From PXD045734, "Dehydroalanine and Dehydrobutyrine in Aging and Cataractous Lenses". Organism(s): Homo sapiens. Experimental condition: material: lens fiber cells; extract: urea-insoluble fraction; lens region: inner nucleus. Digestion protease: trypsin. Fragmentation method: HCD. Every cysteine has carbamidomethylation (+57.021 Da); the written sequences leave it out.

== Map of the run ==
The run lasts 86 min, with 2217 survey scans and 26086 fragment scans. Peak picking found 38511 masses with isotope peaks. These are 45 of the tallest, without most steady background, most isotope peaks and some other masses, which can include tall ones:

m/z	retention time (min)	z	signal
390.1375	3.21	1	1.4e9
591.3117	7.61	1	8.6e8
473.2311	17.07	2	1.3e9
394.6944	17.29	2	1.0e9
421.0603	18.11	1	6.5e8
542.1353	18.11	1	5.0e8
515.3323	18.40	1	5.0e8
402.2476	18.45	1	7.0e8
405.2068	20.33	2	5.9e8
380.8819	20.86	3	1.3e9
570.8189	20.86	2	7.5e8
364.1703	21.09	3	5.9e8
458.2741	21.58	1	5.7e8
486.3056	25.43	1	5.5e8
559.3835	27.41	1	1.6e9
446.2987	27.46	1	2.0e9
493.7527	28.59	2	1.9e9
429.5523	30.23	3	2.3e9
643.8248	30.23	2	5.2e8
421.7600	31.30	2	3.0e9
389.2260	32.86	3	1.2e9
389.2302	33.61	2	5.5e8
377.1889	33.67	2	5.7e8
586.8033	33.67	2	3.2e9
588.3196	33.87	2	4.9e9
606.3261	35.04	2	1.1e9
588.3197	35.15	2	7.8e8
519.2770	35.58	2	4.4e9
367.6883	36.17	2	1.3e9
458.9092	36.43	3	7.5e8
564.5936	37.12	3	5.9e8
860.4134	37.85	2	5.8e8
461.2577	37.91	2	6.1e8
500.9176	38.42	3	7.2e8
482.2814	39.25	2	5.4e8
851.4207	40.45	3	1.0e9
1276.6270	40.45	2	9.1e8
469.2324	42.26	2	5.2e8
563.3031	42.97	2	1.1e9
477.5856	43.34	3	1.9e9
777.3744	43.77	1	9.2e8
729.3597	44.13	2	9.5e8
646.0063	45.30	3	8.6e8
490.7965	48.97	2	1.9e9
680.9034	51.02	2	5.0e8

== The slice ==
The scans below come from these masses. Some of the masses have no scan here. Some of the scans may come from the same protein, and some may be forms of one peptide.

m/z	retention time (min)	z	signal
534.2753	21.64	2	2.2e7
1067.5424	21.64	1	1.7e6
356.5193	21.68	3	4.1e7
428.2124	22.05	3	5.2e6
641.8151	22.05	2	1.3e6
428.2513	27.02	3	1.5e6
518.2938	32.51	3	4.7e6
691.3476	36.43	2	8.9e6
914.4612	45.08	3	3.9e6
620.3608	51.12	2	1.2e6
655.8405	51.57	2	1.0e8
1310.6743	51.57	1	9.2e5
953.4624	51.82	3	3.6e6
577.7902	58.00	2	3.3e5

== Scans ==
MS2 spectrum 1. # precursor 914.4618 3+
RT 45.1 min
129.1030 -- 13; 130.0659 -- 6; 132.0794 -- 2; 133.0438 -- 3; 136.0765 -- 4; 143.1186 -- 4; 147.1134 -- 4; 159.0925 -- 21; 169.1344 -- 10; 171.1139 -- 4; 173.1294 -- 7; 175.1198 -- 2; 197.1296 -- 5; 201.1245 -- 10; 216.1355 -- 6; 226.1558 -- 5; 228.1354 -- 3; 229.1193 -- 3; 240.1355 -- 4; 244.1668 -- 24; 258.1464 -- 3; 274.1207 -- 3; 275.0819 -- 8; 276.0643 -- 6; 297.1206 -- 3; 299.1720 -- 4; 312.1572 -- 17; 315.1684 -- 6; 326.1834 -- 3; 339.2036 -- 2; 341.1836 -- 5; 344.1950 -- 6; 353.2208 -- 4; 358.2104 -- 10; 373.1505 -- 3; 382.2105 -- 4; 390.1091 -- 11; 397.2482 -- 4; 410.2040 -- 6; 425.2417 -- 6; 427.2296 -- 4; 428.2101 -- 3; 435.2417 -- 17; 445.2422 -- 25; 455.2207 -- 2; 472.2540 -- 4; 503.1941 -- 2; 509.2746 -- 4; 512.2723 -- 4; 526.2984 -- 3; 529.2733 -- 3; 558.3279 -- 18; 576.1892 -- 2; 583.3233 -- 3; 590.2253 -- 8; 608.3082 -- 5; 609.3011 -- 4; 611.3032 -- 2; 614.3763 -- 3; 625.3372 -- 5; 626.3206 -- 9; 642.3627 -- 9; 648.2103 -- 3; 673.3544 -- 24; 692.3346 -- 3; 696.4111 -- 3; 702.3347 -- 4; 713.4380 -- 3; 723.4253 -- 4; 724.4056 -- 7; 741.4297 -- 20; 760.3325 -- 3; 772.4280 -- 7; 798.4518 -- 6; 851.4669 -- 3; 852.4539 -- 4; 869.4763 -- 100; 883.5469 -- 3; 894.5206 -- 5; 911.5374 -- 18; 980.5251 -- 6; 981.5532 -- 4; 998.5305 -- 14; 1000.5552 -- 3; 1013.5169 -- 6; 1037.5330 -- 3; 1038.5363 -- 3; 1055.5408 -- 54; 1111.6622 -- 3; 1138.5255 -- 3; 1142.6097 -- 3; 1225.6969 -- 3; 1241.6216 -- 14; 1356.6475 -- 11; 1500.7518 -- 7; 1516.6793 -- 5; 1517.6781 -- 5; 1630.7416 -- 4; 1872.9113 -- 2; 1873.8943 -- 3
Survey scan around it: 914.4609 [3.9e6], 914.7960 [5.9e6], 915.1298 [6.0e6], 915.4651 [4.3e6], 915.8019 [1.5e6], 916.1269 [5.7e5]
Best match: SKQQGLVGISLNCDWGEPVDISNPK (99%)
What each peak is:
y1	147.1134
y2	244.1668
y3	358.2104
y4	445.2422
y5	558.3279
y6	673.3544
y7	772.4280
y8	869.4763
y8^2	435.2417
y9	998.5305
y10	1055.5408
y11	1241.6216
y12	1356.6475
y13	1516.6793
y14	1630.7416
b2	216.1355
b3	344.1950
b4	472.2540
b5	529.2733
b6	642.3627
b7	741.4297
b8	798.4518
b9	911.5374
b11	1111.6622
b12	1225.6969
b14	1500.7518
b17	1872.9113
y1-18	129.1030
y2-18	226.1558
y3-17	341.1836
y4-18	427.2296
y8-18	851.4669
y8-17	852.4539
y10-18	1037.5330
b3-18	326.1834
b6-17	625.3372
b7-18	723.4253
b7-17	724.4056
a7	713.4380
a9	883.5469
internal-GL-28	143.1186
internal-PV-28	169.1344
internal-GL	171.1139
internal-IS-28	173.1294
internal-PV	197.1296
internal-IS	201.1245
internal-LN	228.1354
internal-DI	229.1193
internal-GIS-18	240.1355
internal-GIS	258.1464
internal-NC	275.0819
internal-CD	276.0643
internal-QGL	299.1720
internal-PVD	312.1572
internal-SLN	315.1684
internal-WGE	373.1505
internal-NCD	390.1091
internal-PVDI	425.2417
internal-LNCD	503.1941
internal-PVDIS	512.2723
internal-NCDW	576.1892
internal-PVDISN	626.3206
imm. C(cam)	133.0438
imm. W	159.0925
y10-18 iso1	1038.5363
y13 iso1	1517.6781

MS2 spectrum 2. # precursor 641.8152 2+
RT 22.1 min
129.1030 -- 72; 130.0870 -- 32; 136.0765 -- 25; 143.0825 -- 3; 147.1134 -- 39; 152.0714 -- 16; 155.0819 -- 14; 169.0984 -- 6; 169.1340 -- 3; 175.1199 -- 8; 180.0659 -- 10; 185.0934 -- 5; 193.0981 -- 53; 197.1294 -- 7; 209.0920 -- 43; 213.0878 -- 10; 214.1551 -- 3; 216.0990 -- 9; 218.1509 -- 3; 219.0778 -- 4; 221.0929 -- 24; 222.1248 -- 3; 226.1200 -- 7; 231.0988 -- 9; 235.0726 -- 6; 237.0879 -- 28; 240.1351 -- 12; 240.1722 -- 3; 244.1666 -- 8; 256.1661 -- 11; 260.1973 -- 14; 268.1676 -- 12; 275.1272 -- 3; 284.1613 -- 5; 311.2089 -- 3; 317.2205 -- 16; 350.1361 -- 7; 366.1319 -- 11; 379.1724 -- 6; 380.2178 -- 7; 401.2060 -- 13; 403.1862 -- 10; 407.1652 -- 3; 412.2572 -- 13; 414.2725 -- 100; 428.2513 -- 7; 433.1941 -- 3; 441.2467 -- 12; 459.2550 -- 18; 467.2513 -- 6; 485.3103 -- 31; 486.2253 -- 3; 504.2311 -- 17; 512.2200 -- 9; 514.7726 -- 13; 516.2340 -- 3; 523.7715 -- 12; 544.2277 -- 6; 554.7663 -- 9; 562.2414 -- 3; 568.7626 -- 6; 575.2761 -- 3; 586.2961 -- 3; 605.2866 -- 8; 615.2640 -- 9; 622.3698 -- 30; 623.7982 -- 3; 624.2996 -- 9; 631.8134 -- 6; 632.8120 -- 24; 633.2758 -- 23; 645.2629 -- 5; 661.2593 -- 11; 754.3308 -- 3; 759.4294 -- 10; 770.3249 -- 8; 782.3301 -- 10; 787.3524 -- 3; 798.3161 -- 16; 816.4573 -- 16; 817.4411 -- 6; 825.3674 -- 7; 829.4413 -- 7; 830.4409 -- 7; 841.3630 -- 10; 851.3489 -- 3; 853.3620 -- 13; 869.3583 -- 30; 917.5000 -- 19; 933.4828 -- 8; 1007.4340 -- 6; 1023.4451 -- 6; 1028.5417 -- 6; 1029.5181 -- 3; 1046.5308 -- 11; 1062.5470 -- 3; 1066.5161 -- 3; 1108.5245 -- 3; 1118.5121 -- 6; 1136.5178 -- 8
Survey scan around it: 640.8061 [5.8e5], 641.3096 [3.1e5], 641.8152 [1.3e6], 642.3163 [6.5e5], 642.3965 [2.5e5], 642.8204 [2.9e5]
Best match: no reliable match

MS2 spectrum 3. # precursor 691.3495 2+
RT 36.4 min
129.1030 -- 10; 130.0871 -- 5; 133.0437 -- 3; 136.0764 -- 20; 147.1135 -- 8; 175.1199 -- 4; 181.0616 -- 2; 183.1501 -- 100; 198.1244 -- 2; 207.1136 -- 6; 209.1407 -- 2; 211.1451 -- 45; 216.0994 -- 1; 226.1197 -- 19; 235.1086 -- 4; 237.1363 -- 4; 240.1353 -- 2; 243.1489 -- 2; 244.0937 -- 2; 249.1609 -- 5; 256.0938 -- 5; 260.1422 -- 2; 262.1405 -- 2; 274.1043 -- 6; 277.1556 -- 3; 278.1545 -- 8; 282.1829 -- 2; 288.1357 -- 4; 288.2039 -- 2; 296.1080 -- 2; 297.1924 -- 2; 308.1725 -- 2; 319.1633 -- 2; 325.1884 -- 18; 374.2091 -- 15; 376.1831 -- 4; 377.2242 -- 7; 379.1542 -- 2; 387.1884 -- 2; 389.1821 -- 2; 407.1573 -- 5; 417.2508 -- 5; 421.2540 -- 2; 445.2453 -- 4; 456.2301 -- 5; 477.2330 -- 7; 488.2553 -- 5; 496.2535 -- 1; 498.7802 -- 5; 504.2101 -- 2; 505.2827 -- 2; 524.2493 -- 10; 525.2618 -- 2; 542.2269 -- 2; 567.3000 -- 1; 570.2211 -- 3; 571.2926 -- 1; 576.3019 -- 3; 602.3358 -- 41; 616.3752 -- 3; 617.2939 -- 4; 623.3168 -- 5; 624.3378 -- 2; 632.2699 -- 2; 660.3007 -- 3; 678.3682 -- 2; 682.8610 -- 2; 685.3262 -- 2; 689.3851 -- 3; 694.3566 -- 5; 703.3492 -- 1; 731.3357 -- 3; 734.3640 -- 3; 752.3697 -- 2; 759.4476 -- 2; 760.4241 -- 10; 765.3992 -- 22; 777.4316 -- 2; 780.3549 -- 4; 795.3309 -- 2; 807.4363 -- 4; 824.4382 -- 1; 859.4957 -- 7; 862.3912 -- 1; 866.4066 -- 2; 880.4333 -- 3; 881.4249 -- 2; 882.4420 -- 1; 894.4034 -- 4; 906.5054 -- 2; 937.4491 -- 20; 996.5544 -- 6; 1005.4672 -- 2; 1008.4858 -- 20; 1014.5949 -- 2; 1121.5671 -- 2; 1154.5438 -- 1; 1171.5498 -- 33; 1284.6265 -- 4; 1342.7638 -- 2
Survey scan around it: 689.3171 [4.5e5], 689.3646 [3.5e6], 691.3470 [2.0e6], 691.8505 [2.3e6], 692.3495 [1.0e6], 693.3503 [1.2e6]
Best match: PIYAGDYPQVMK (99%)
What each peak is:
y1	147.1135
y2	278.1545
y3	377.2242
y4	505.2827
y5	602.3358
y6	765.3992
y7	880.4333
y8	937.4491
y9	1008.4858
y10	1171.5498
y11	1284.6265
b2	211.1451
b3	374.2091
b4	445.2453
b6	617.2939
b7	780.3549
b9	1005.4672
y1-18	129.1030
y1-17	130.0871
y2-18	260.1422
y4-17	488.2553
a2	183.1501
a4	417.2508
a7	752.3697
internal-PQ-28	198.1244
internal-YA-28	207.1136
internal-PQ	226.1197
internal-YA	235.1086
internal-AGD	244.0937
internal-IY-28	249.1609
internal-IY	277.1556
internal-PQV	325.1884
internal-YPQ	389.1821
internal-YAGD	407.1573
internal-PQVM	456.2301
internal-DYPQ	504.2101
imm. Y	136.0764

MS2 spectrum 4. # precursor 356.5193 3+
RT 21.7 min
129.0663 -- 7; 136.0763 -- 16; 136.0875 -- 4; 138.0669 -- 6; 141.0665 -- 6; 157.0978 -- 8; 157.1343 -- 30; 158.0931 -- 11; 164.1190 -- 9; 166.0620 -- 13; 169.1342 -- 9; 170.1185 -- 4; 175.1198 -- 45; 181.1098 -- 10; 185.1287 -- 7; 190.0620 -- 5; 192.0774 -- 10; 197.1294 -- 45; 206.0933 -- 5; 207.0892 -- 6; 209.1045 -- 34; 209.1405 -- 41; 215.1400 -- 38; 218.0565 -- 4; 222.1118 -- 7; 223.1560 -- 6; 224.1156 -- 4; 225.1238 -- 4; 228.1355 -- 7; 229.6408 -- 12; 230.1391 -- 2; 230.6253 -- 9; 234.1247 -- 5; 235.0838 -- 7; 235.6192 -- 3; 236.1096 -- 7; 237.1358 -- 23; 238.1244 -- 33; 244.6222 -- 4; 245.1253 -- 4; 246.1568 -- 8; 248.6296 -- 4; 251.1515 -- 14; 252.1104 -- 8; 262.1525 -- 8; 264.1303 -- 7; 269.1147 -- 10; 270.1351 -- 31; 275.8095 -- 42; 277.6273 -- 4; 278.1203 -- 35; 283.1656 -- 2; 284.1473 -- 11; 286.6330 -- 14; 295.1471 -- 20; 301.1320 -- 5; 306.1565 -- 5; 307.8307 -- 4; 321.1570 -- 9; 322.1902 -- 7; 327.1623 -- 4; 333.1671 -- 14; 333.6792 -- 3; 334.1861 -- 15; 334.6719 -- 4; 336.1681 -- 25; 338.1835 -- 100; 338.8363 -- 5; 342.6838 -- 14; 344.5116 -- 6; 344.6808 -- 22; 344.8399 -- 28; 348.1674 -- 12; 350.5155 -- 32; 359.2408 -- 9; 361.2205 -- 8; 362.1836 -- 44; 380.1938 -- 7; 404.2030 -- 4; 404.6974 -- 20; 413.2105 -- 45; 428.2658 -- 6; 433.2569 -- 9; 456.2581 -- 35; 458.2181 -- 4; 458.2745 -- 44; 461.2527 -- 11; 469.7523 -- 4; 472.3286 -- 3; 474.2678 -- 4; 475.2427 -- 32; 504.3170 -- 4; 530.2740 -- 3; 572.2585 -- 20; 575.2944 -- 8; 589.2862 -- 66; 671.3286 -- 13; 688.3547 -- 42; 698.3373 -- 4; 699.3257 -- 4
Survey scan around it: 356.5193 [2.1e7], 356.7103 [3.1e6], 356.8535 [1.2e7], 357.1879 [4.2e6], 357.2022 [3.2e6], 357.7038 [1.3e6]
Best match: ELHVNHYR (99%)
What each peak is:
y1	175.1198
y2	338.1835
y3	475.2427
y3^2	238.1244
y4	589.2862
y4^2	295.1471
y5	688.3547
y5^2	344.6808
y6^2	413.2105
y6^3	275.8095
y7^2	469.7523
b3	380.1938
y1-17	158.0931
y2-17	321.1570
y3-17	458.2181
y4-17	572.2585
y4-17^2	286.6330
y5-17	671.3286
y5-17^2	336.1681
y6-17^2	404.6974
b2-18	225.1238
b3-18	362.1836
b4-18	461.2527
b5-18	575.2944
a2	215.1400
parent-18^3	350.5155
internal-HV-28	209.1405
internal-LH-28	223.1560
internal-NH-28	224.1156
internal-HV	237.1358
internal-LH	251.1515
internal-NH	252.1104
internal-HY	301.1320
imm. Y	136.0763

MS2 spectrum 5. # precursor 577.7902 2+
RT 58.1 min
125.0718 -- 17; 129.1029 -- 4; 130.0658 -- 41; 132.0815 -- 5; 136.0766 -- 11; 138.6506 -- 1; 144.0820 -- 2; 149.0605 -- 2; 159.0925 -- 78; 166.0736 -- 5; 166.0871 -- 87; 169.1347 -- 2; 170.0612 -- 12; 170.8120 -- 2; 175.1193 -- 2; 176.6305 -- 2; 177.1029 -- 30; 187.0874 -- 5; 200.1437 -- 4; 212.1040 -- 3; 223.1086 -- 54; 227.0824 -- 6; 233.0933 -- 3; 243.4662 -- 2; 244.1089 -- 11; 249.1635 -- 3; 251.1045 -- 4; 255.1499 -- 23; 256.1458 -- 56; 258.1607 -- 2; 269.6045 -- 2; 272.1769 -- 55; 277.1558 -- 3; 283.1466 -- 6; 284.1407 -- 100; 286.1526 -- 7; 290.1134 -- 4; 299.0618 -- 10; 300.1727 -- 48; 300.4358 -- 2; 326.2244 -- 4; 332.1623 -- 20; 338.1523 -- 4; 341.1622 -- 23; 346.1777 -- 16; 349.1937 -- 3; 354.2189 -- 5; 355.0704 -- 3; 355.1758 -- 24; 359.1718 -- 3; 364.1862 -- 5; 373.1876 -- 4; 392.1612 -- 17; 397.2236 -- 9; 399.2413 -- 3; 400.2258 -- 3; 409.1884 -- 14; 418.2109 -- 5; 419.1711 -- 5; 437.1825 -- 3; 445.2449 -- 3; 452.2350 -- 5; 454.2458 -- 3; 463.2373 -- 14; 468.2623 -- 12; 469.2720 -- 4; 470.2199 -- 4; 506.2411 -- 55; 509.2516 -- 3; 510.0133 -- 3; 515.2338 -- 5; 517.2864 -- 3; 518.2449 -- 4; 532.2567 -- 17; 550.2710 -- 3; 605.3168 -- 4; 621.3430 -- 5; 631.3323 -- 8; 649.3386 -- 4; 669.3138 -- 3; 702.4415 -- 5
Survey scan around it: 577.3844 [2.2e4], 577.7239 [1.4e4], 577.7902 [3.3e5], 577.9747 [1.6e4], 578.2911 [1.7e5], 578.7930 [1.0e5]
Best match: WLYSVPWGF (99%)
What each peak is:
y1	166.0871
y2	223.1086
y3	409.1884
y4	506.2411
y5	605.3168
b2	300.1727
b3	463.2373
b4	550.2710
b5	649.3386
b4-18	532.2567
b5-18	631.3323
a2	272.1769
a5	621.3430
internal-YS-18	233.0933
internal-WG	244.1089
internal-LY-28	249.1635
internal-YS	251.1045
internal-PW-28	256.1458
internal-LY	277.1558
internal-PW	284.1407
internal-PWG	341.1622
internal-LYS-18	346.1777
internal-LYS	364.1862
imm. Y	136.0766
imm. W	159.0925

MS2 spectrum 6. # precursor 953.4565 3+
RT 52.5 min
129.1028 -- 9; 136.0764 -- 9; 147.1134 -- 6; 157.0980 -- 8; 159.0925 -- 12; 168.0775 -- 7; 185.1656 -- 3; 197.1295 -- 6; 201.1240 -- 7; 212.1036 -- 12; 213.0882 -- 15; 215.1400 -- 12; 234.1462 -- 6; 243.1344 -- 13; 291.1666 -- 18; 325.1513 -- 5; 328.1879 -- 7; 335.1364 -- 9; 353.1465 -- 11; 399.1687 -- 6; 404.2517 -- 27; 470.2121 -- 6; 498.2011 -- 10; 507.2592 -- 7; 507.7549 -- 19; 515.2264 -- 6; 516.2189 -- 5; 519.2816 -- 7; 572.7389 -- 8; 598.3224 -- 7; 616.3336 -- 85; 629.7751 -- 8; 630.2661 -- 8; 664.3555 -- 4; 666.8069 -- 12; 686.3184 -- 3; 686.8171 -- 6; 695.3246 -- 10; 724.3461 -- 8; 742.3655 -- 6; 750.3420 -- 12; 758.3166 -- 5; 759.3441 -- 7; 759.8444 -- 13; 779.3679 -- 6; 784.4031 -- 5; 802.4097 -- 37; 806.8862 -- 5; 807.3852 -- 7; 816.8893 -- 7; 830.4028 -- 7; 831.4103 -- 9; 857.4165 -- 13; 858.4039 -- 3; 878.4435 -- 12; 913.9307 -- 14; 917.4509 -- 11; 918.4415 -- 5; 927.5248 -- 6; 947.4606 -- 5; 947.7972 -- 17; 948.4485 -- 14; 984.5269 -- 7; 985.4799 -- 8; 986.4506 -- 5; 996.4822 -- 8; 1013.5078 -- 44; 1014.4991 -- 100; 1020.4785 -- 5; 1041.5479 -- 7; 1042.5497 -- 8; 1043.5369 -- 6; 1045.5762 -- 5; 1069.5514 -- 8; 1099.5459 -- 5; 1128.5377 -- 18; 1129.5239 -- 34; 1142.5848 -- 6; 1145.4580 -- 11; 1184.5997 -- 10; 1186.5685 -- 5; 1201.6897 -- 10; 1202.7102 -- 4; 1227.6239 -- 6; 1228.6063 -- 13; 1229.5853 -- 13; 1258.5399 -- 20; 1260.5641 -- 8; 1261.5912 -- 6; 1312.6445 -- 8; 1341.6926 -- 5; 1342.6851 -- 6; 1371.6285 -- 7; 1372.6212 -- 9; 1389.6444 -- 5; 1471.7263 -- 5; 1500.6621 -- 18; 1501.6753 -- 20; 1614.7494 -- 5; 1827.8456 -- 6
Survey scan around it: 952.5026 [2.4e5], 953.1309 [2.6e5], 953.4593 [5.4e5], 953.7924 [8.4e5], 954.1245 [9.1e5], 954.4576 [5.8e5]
Best match: QGPSYQN(+0.98)DRDLIELVDPN(+0.98)WPDLGSK (55%) or QGPSYQ(+0.98)N(+0.98)DRDLIELVDPNWPDLGSK (30%) or QGPSYQN(+0.98)DR(+0.98)DLIELVDPNWPDLGSK (5%)
What each peak is, assuming the first:
y1	147.1134
y2	234.1462
y3	291.1666
y4	404.2517
y5	519.2816
y6	616.3336
y7	802.4097
y8	917.4509
y9	1014.4991
y9^2	507.7549
y10	1129.5239
y11	1228.6063
y12	1341.6926
y17^2	984.5269
y19^2	1099.5459
b13^2	759.3441
y1-18	129.1028
y6-18	598.3224
y7-18	784.4031
y9-18	996.4822
b2-18	168.0775
b4-17	353.1465
b5-18	515.2264
b5-17	516.2189
b7-18	758.3166
b10-17	1145.4580
b10-18^2	572.7389
b11-17	1258.5399
b11-17^2	629.7751
b12-17	1371.6285
b12-17^2	686.3184
b13-17	1500.6621
b13-18^2	750.3420
b14-18^2	806.8862
b14-17^2	807.3852
b16-17	1827.8456
b16-18^2	913.9307
b18-17^2	1020.4785
parent-18^3	947.4606
parent-17^3	947.7972
internal-DP	213.0882
internal-IE-28	215.1400
internal-IE	243.1344
internal-LVD	328.1879
internal-PN(+0.98)W	399.1687
imm. Y	136.0764
imm. W	159.0925
y12 iso1	1342.6851
b12-17 iso1	1372.6212
b13-17 iso1	1501.6753

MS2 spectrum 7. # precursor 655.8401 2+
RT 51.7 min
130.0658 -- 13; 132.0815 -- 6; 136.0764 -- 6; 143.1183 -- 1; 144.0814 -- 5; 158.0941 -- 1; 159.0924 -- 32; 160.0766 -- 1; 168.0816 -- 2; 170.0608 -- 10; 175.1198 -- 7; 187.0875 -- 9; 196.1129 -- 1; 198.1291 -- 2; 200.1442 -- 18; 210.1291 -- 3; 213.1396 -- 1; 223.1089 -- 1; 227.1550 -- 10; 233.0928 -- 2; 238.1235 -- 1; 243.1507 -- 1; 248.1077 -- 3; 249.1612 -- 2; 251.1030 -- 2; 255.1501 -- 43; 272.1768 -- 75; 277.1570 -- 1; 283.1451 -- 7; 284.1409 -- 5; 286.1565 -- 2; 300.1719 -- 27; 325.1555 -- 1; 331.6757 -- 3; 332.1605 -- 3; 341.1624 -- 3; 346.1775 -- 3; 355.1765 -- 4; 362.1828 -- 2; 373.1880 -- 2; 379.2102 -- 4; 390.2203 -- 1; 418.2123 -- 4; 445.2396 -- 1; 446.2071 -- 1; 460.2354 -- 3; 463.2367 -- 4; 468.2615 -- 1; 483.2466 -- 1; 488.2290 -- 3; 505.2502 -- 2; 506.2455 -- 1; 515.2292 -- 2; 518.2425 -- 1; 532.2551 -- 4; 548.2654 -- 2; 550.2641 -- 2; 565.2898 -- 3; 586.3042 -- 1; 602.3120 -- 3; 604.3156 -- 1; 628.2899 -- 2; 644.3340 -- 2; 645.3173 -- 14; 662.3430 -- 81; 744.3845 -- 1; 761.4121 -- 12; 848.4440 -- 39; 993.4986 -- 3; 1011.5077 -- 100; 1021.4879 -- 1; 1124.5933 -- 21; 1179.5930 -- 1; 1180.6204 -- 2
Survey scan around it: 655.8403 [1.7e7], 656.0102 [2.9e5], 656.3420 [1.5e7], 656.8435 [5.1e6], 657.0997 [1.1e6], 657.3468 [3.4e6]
Relative to scan 5, the neutral mass is about 156.10 Da heavier. Shared peaks include that scan's b2, b3 and b4. Moved by the same mass: scan 5's y2 to 379.2102 (y3 here), y3 to 565.2898 (y4 here), y4 to 662.3430 (y5 here), y5 to 761.4121 (y6 here).
Best match: WLYSVPWGFR (99%)
What each peak is:
y1	175.1198
y3	379.2102
y4	565.2898
y5	662.3430
y5^2	331.6757
y6	761.4121
y7	848.4440
y8	1011.5077
y9	1124.5933
b2	300.1719
b3	463.2367
b4	550.2641
y1-17	158.0941
y3-17	362.1828
y4-17	548.2654
y5-17	645.3173
y6-17	744.3845
y8-18	993.4986
b4-18	532.2551
a2	272.1768
internal-YS-28	223.1089
internal-YS-18	233.0928
internal-LY-28	249.1612
internal-YS	251.1030
internal-LY	277.1570
internal-PW	284.1409
internal-PWG	341.1624
internal-PWGF	488.2290
imm. Y	136.0764
imm. W	159.0924

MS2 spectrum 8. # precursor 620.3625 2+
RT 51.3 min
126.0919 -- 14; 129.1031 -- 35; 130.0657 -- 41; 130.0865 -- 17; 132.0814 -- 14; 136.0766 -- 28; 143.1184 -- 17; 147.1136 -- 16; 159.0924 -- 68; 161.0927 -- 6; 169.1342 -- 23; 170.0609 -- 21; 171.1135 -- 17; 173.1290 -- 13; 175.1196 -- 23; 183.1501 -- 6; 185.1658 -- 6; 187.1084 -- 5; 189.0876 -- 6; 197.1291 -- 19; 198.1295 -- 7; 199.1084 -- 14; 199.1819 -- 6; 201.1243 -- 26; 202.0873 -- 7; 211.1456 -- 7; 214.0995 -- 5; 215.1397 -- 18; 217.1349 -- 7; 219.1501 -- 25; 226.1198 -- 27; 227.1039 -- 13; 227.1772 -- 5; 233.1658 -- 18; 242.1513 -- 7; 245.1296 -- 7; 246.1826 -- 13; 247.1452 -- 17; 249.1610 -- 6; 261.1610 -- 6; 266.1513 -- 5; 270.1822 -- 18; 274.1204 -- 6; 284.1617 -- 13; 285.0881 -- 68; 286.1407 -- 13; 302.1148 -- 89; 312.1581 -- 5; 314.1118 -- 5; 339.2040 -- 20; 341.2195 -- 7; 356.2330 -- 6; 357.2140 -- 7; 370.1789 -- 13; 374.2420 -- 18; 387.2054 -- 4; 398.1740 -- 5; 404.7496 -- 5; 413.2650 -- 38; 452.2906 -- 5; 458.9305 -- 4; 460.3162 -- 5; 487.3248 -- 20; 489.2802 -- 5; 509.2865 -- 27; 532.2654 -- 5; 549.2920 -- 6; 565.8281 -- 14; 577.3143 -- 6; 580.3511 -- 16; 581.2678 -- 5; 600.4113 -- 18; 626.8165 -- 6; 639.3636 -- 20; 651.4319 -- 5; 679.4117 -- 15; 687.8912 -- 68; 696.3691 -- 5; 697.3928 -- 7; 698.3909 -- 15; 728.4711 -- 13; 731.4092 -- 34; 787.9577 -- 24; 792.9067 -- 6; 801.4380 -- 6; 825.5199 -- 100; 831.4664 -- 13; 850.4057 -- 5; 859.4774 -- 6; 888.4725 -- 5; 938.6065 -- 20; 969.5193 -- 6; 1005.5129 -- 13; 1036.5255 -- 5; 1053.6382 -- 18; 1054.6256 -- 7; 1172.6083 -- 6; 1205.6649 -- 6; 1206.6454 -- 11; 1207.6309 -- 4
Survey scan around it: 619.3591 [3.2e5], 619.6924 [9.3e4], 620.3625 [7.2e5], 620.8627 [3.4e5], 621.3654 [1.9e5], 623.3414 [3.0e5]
Best match: WDLPQLLQVK (99%)
What each peak is:
y1	147.1136
y2	246.1826
y3	374.2420
y4	487.3248
y5	600.4113
y6	728.4711
y7	825.5199
y7^2	413.2650
y8	938.6065
y9	1053.6382
b2	302.1148
y1-18	129.1031
y1-17	130.0865
y3-18	356.2330
y3-17	357.2140
y7-17^2	404.7496
a2	274.1204
a3	387.2054
internal-LPQ	339.2040
internal-LQV	341.2195
internal-LPQL	452.2906
internal-PQLLQ	580.3511
imm. W	159.0924

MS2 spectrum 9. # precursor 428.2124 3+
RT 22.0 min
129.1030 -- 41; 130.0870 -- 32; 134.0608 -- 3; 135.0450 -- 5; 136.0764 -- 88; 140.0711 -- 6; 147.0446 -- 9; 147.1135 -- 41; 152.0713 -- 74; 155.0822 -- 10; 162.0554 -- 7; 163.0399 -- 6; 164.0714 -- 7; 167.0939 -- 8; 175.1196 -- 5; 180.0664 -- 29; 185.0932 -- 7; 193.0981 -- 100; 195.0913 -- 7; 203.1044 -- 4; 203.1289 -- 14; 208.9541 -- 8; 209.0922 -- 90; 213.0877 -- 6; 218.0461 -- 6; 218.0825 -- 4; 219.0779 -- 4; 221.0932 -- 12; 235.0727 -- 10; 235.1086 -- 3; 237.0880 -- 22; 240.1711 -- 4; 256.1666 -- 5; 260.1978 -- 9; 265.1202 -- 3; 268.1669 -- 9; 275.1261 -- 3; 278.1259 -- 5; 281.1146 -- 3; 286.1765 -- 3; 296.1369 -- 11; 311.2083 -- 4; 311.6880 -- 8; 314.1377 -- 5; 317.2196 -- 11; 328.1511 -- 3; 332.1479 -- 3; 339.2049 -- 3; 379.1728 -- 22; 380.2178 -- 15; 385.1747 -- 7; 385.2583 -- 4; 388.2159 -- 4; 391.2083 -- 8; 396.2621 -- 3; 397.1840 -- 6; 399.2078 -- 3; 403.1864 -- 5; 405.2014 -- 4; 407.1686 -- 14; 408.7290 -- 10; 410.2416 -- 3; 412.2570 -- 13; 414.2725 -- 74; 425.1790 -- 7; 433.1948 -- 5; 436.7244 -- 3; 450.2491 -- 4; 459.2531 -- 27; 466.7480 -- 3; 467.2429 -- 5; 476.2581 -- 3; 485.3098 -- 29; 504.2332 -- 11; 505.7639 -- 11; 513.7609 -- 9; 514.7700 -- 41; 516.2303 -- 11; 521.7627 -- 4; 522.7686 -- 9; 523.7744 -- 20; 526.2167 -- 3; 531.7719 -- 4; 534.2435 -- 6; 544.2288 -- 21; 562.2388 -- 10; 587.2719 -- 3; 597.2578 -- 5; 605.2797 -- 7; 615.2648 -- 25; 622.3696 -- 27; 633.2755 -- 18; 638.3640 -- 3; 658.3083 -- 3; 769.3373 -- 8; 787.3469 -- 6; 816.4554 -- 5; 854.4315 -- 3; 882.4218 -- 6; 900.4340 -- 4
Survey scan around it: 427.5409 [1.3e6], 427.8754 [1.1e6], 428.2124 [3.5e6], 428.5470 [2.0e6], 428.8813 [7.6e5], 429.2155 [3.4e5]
Best match: no peptide assigned

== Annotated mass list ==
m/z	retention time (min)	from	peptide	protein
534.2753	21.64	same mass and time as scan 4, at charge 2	ELHVNHYR	LCTL
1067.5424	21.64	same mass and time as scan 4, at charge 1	ELHVNHYR	LCTL
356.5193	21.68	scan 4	ELHVNHYR	LCTL
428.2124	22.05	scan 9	unassigned	-
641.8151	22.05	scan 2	unassigned	-
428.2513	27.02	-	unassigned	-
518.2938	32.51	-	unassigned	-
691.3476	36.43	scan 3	PIYAGDYPQVMK	LCTL
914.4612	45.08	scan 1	SKQQGLVGISLNCDWGEPVDISNPK	LCTL
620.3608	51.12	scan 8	WDLPQLLQVK	LCTL
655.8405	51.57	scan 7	WLYSVPWGFR	LCTL
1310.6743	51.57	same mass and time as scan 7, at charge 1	WLYSVPWGFR	LCTL
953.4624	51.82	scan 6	QGPSYQN(+0.98)DRDLIELVDPN(+0.98)WPDLGSK (site uncertain)	LCTL
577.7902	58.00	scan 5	WLYSVPWGF	LCTL

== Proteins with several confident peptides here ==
- Scans 1, 3, 4, 5, 6, 7 and 8: 7 peptides of Lactase-like protein (LCTL, Q6UWM7). These scans cover residues 102-109, 156-165, 250-274, 293-304 and 358-392 of its 567 residues.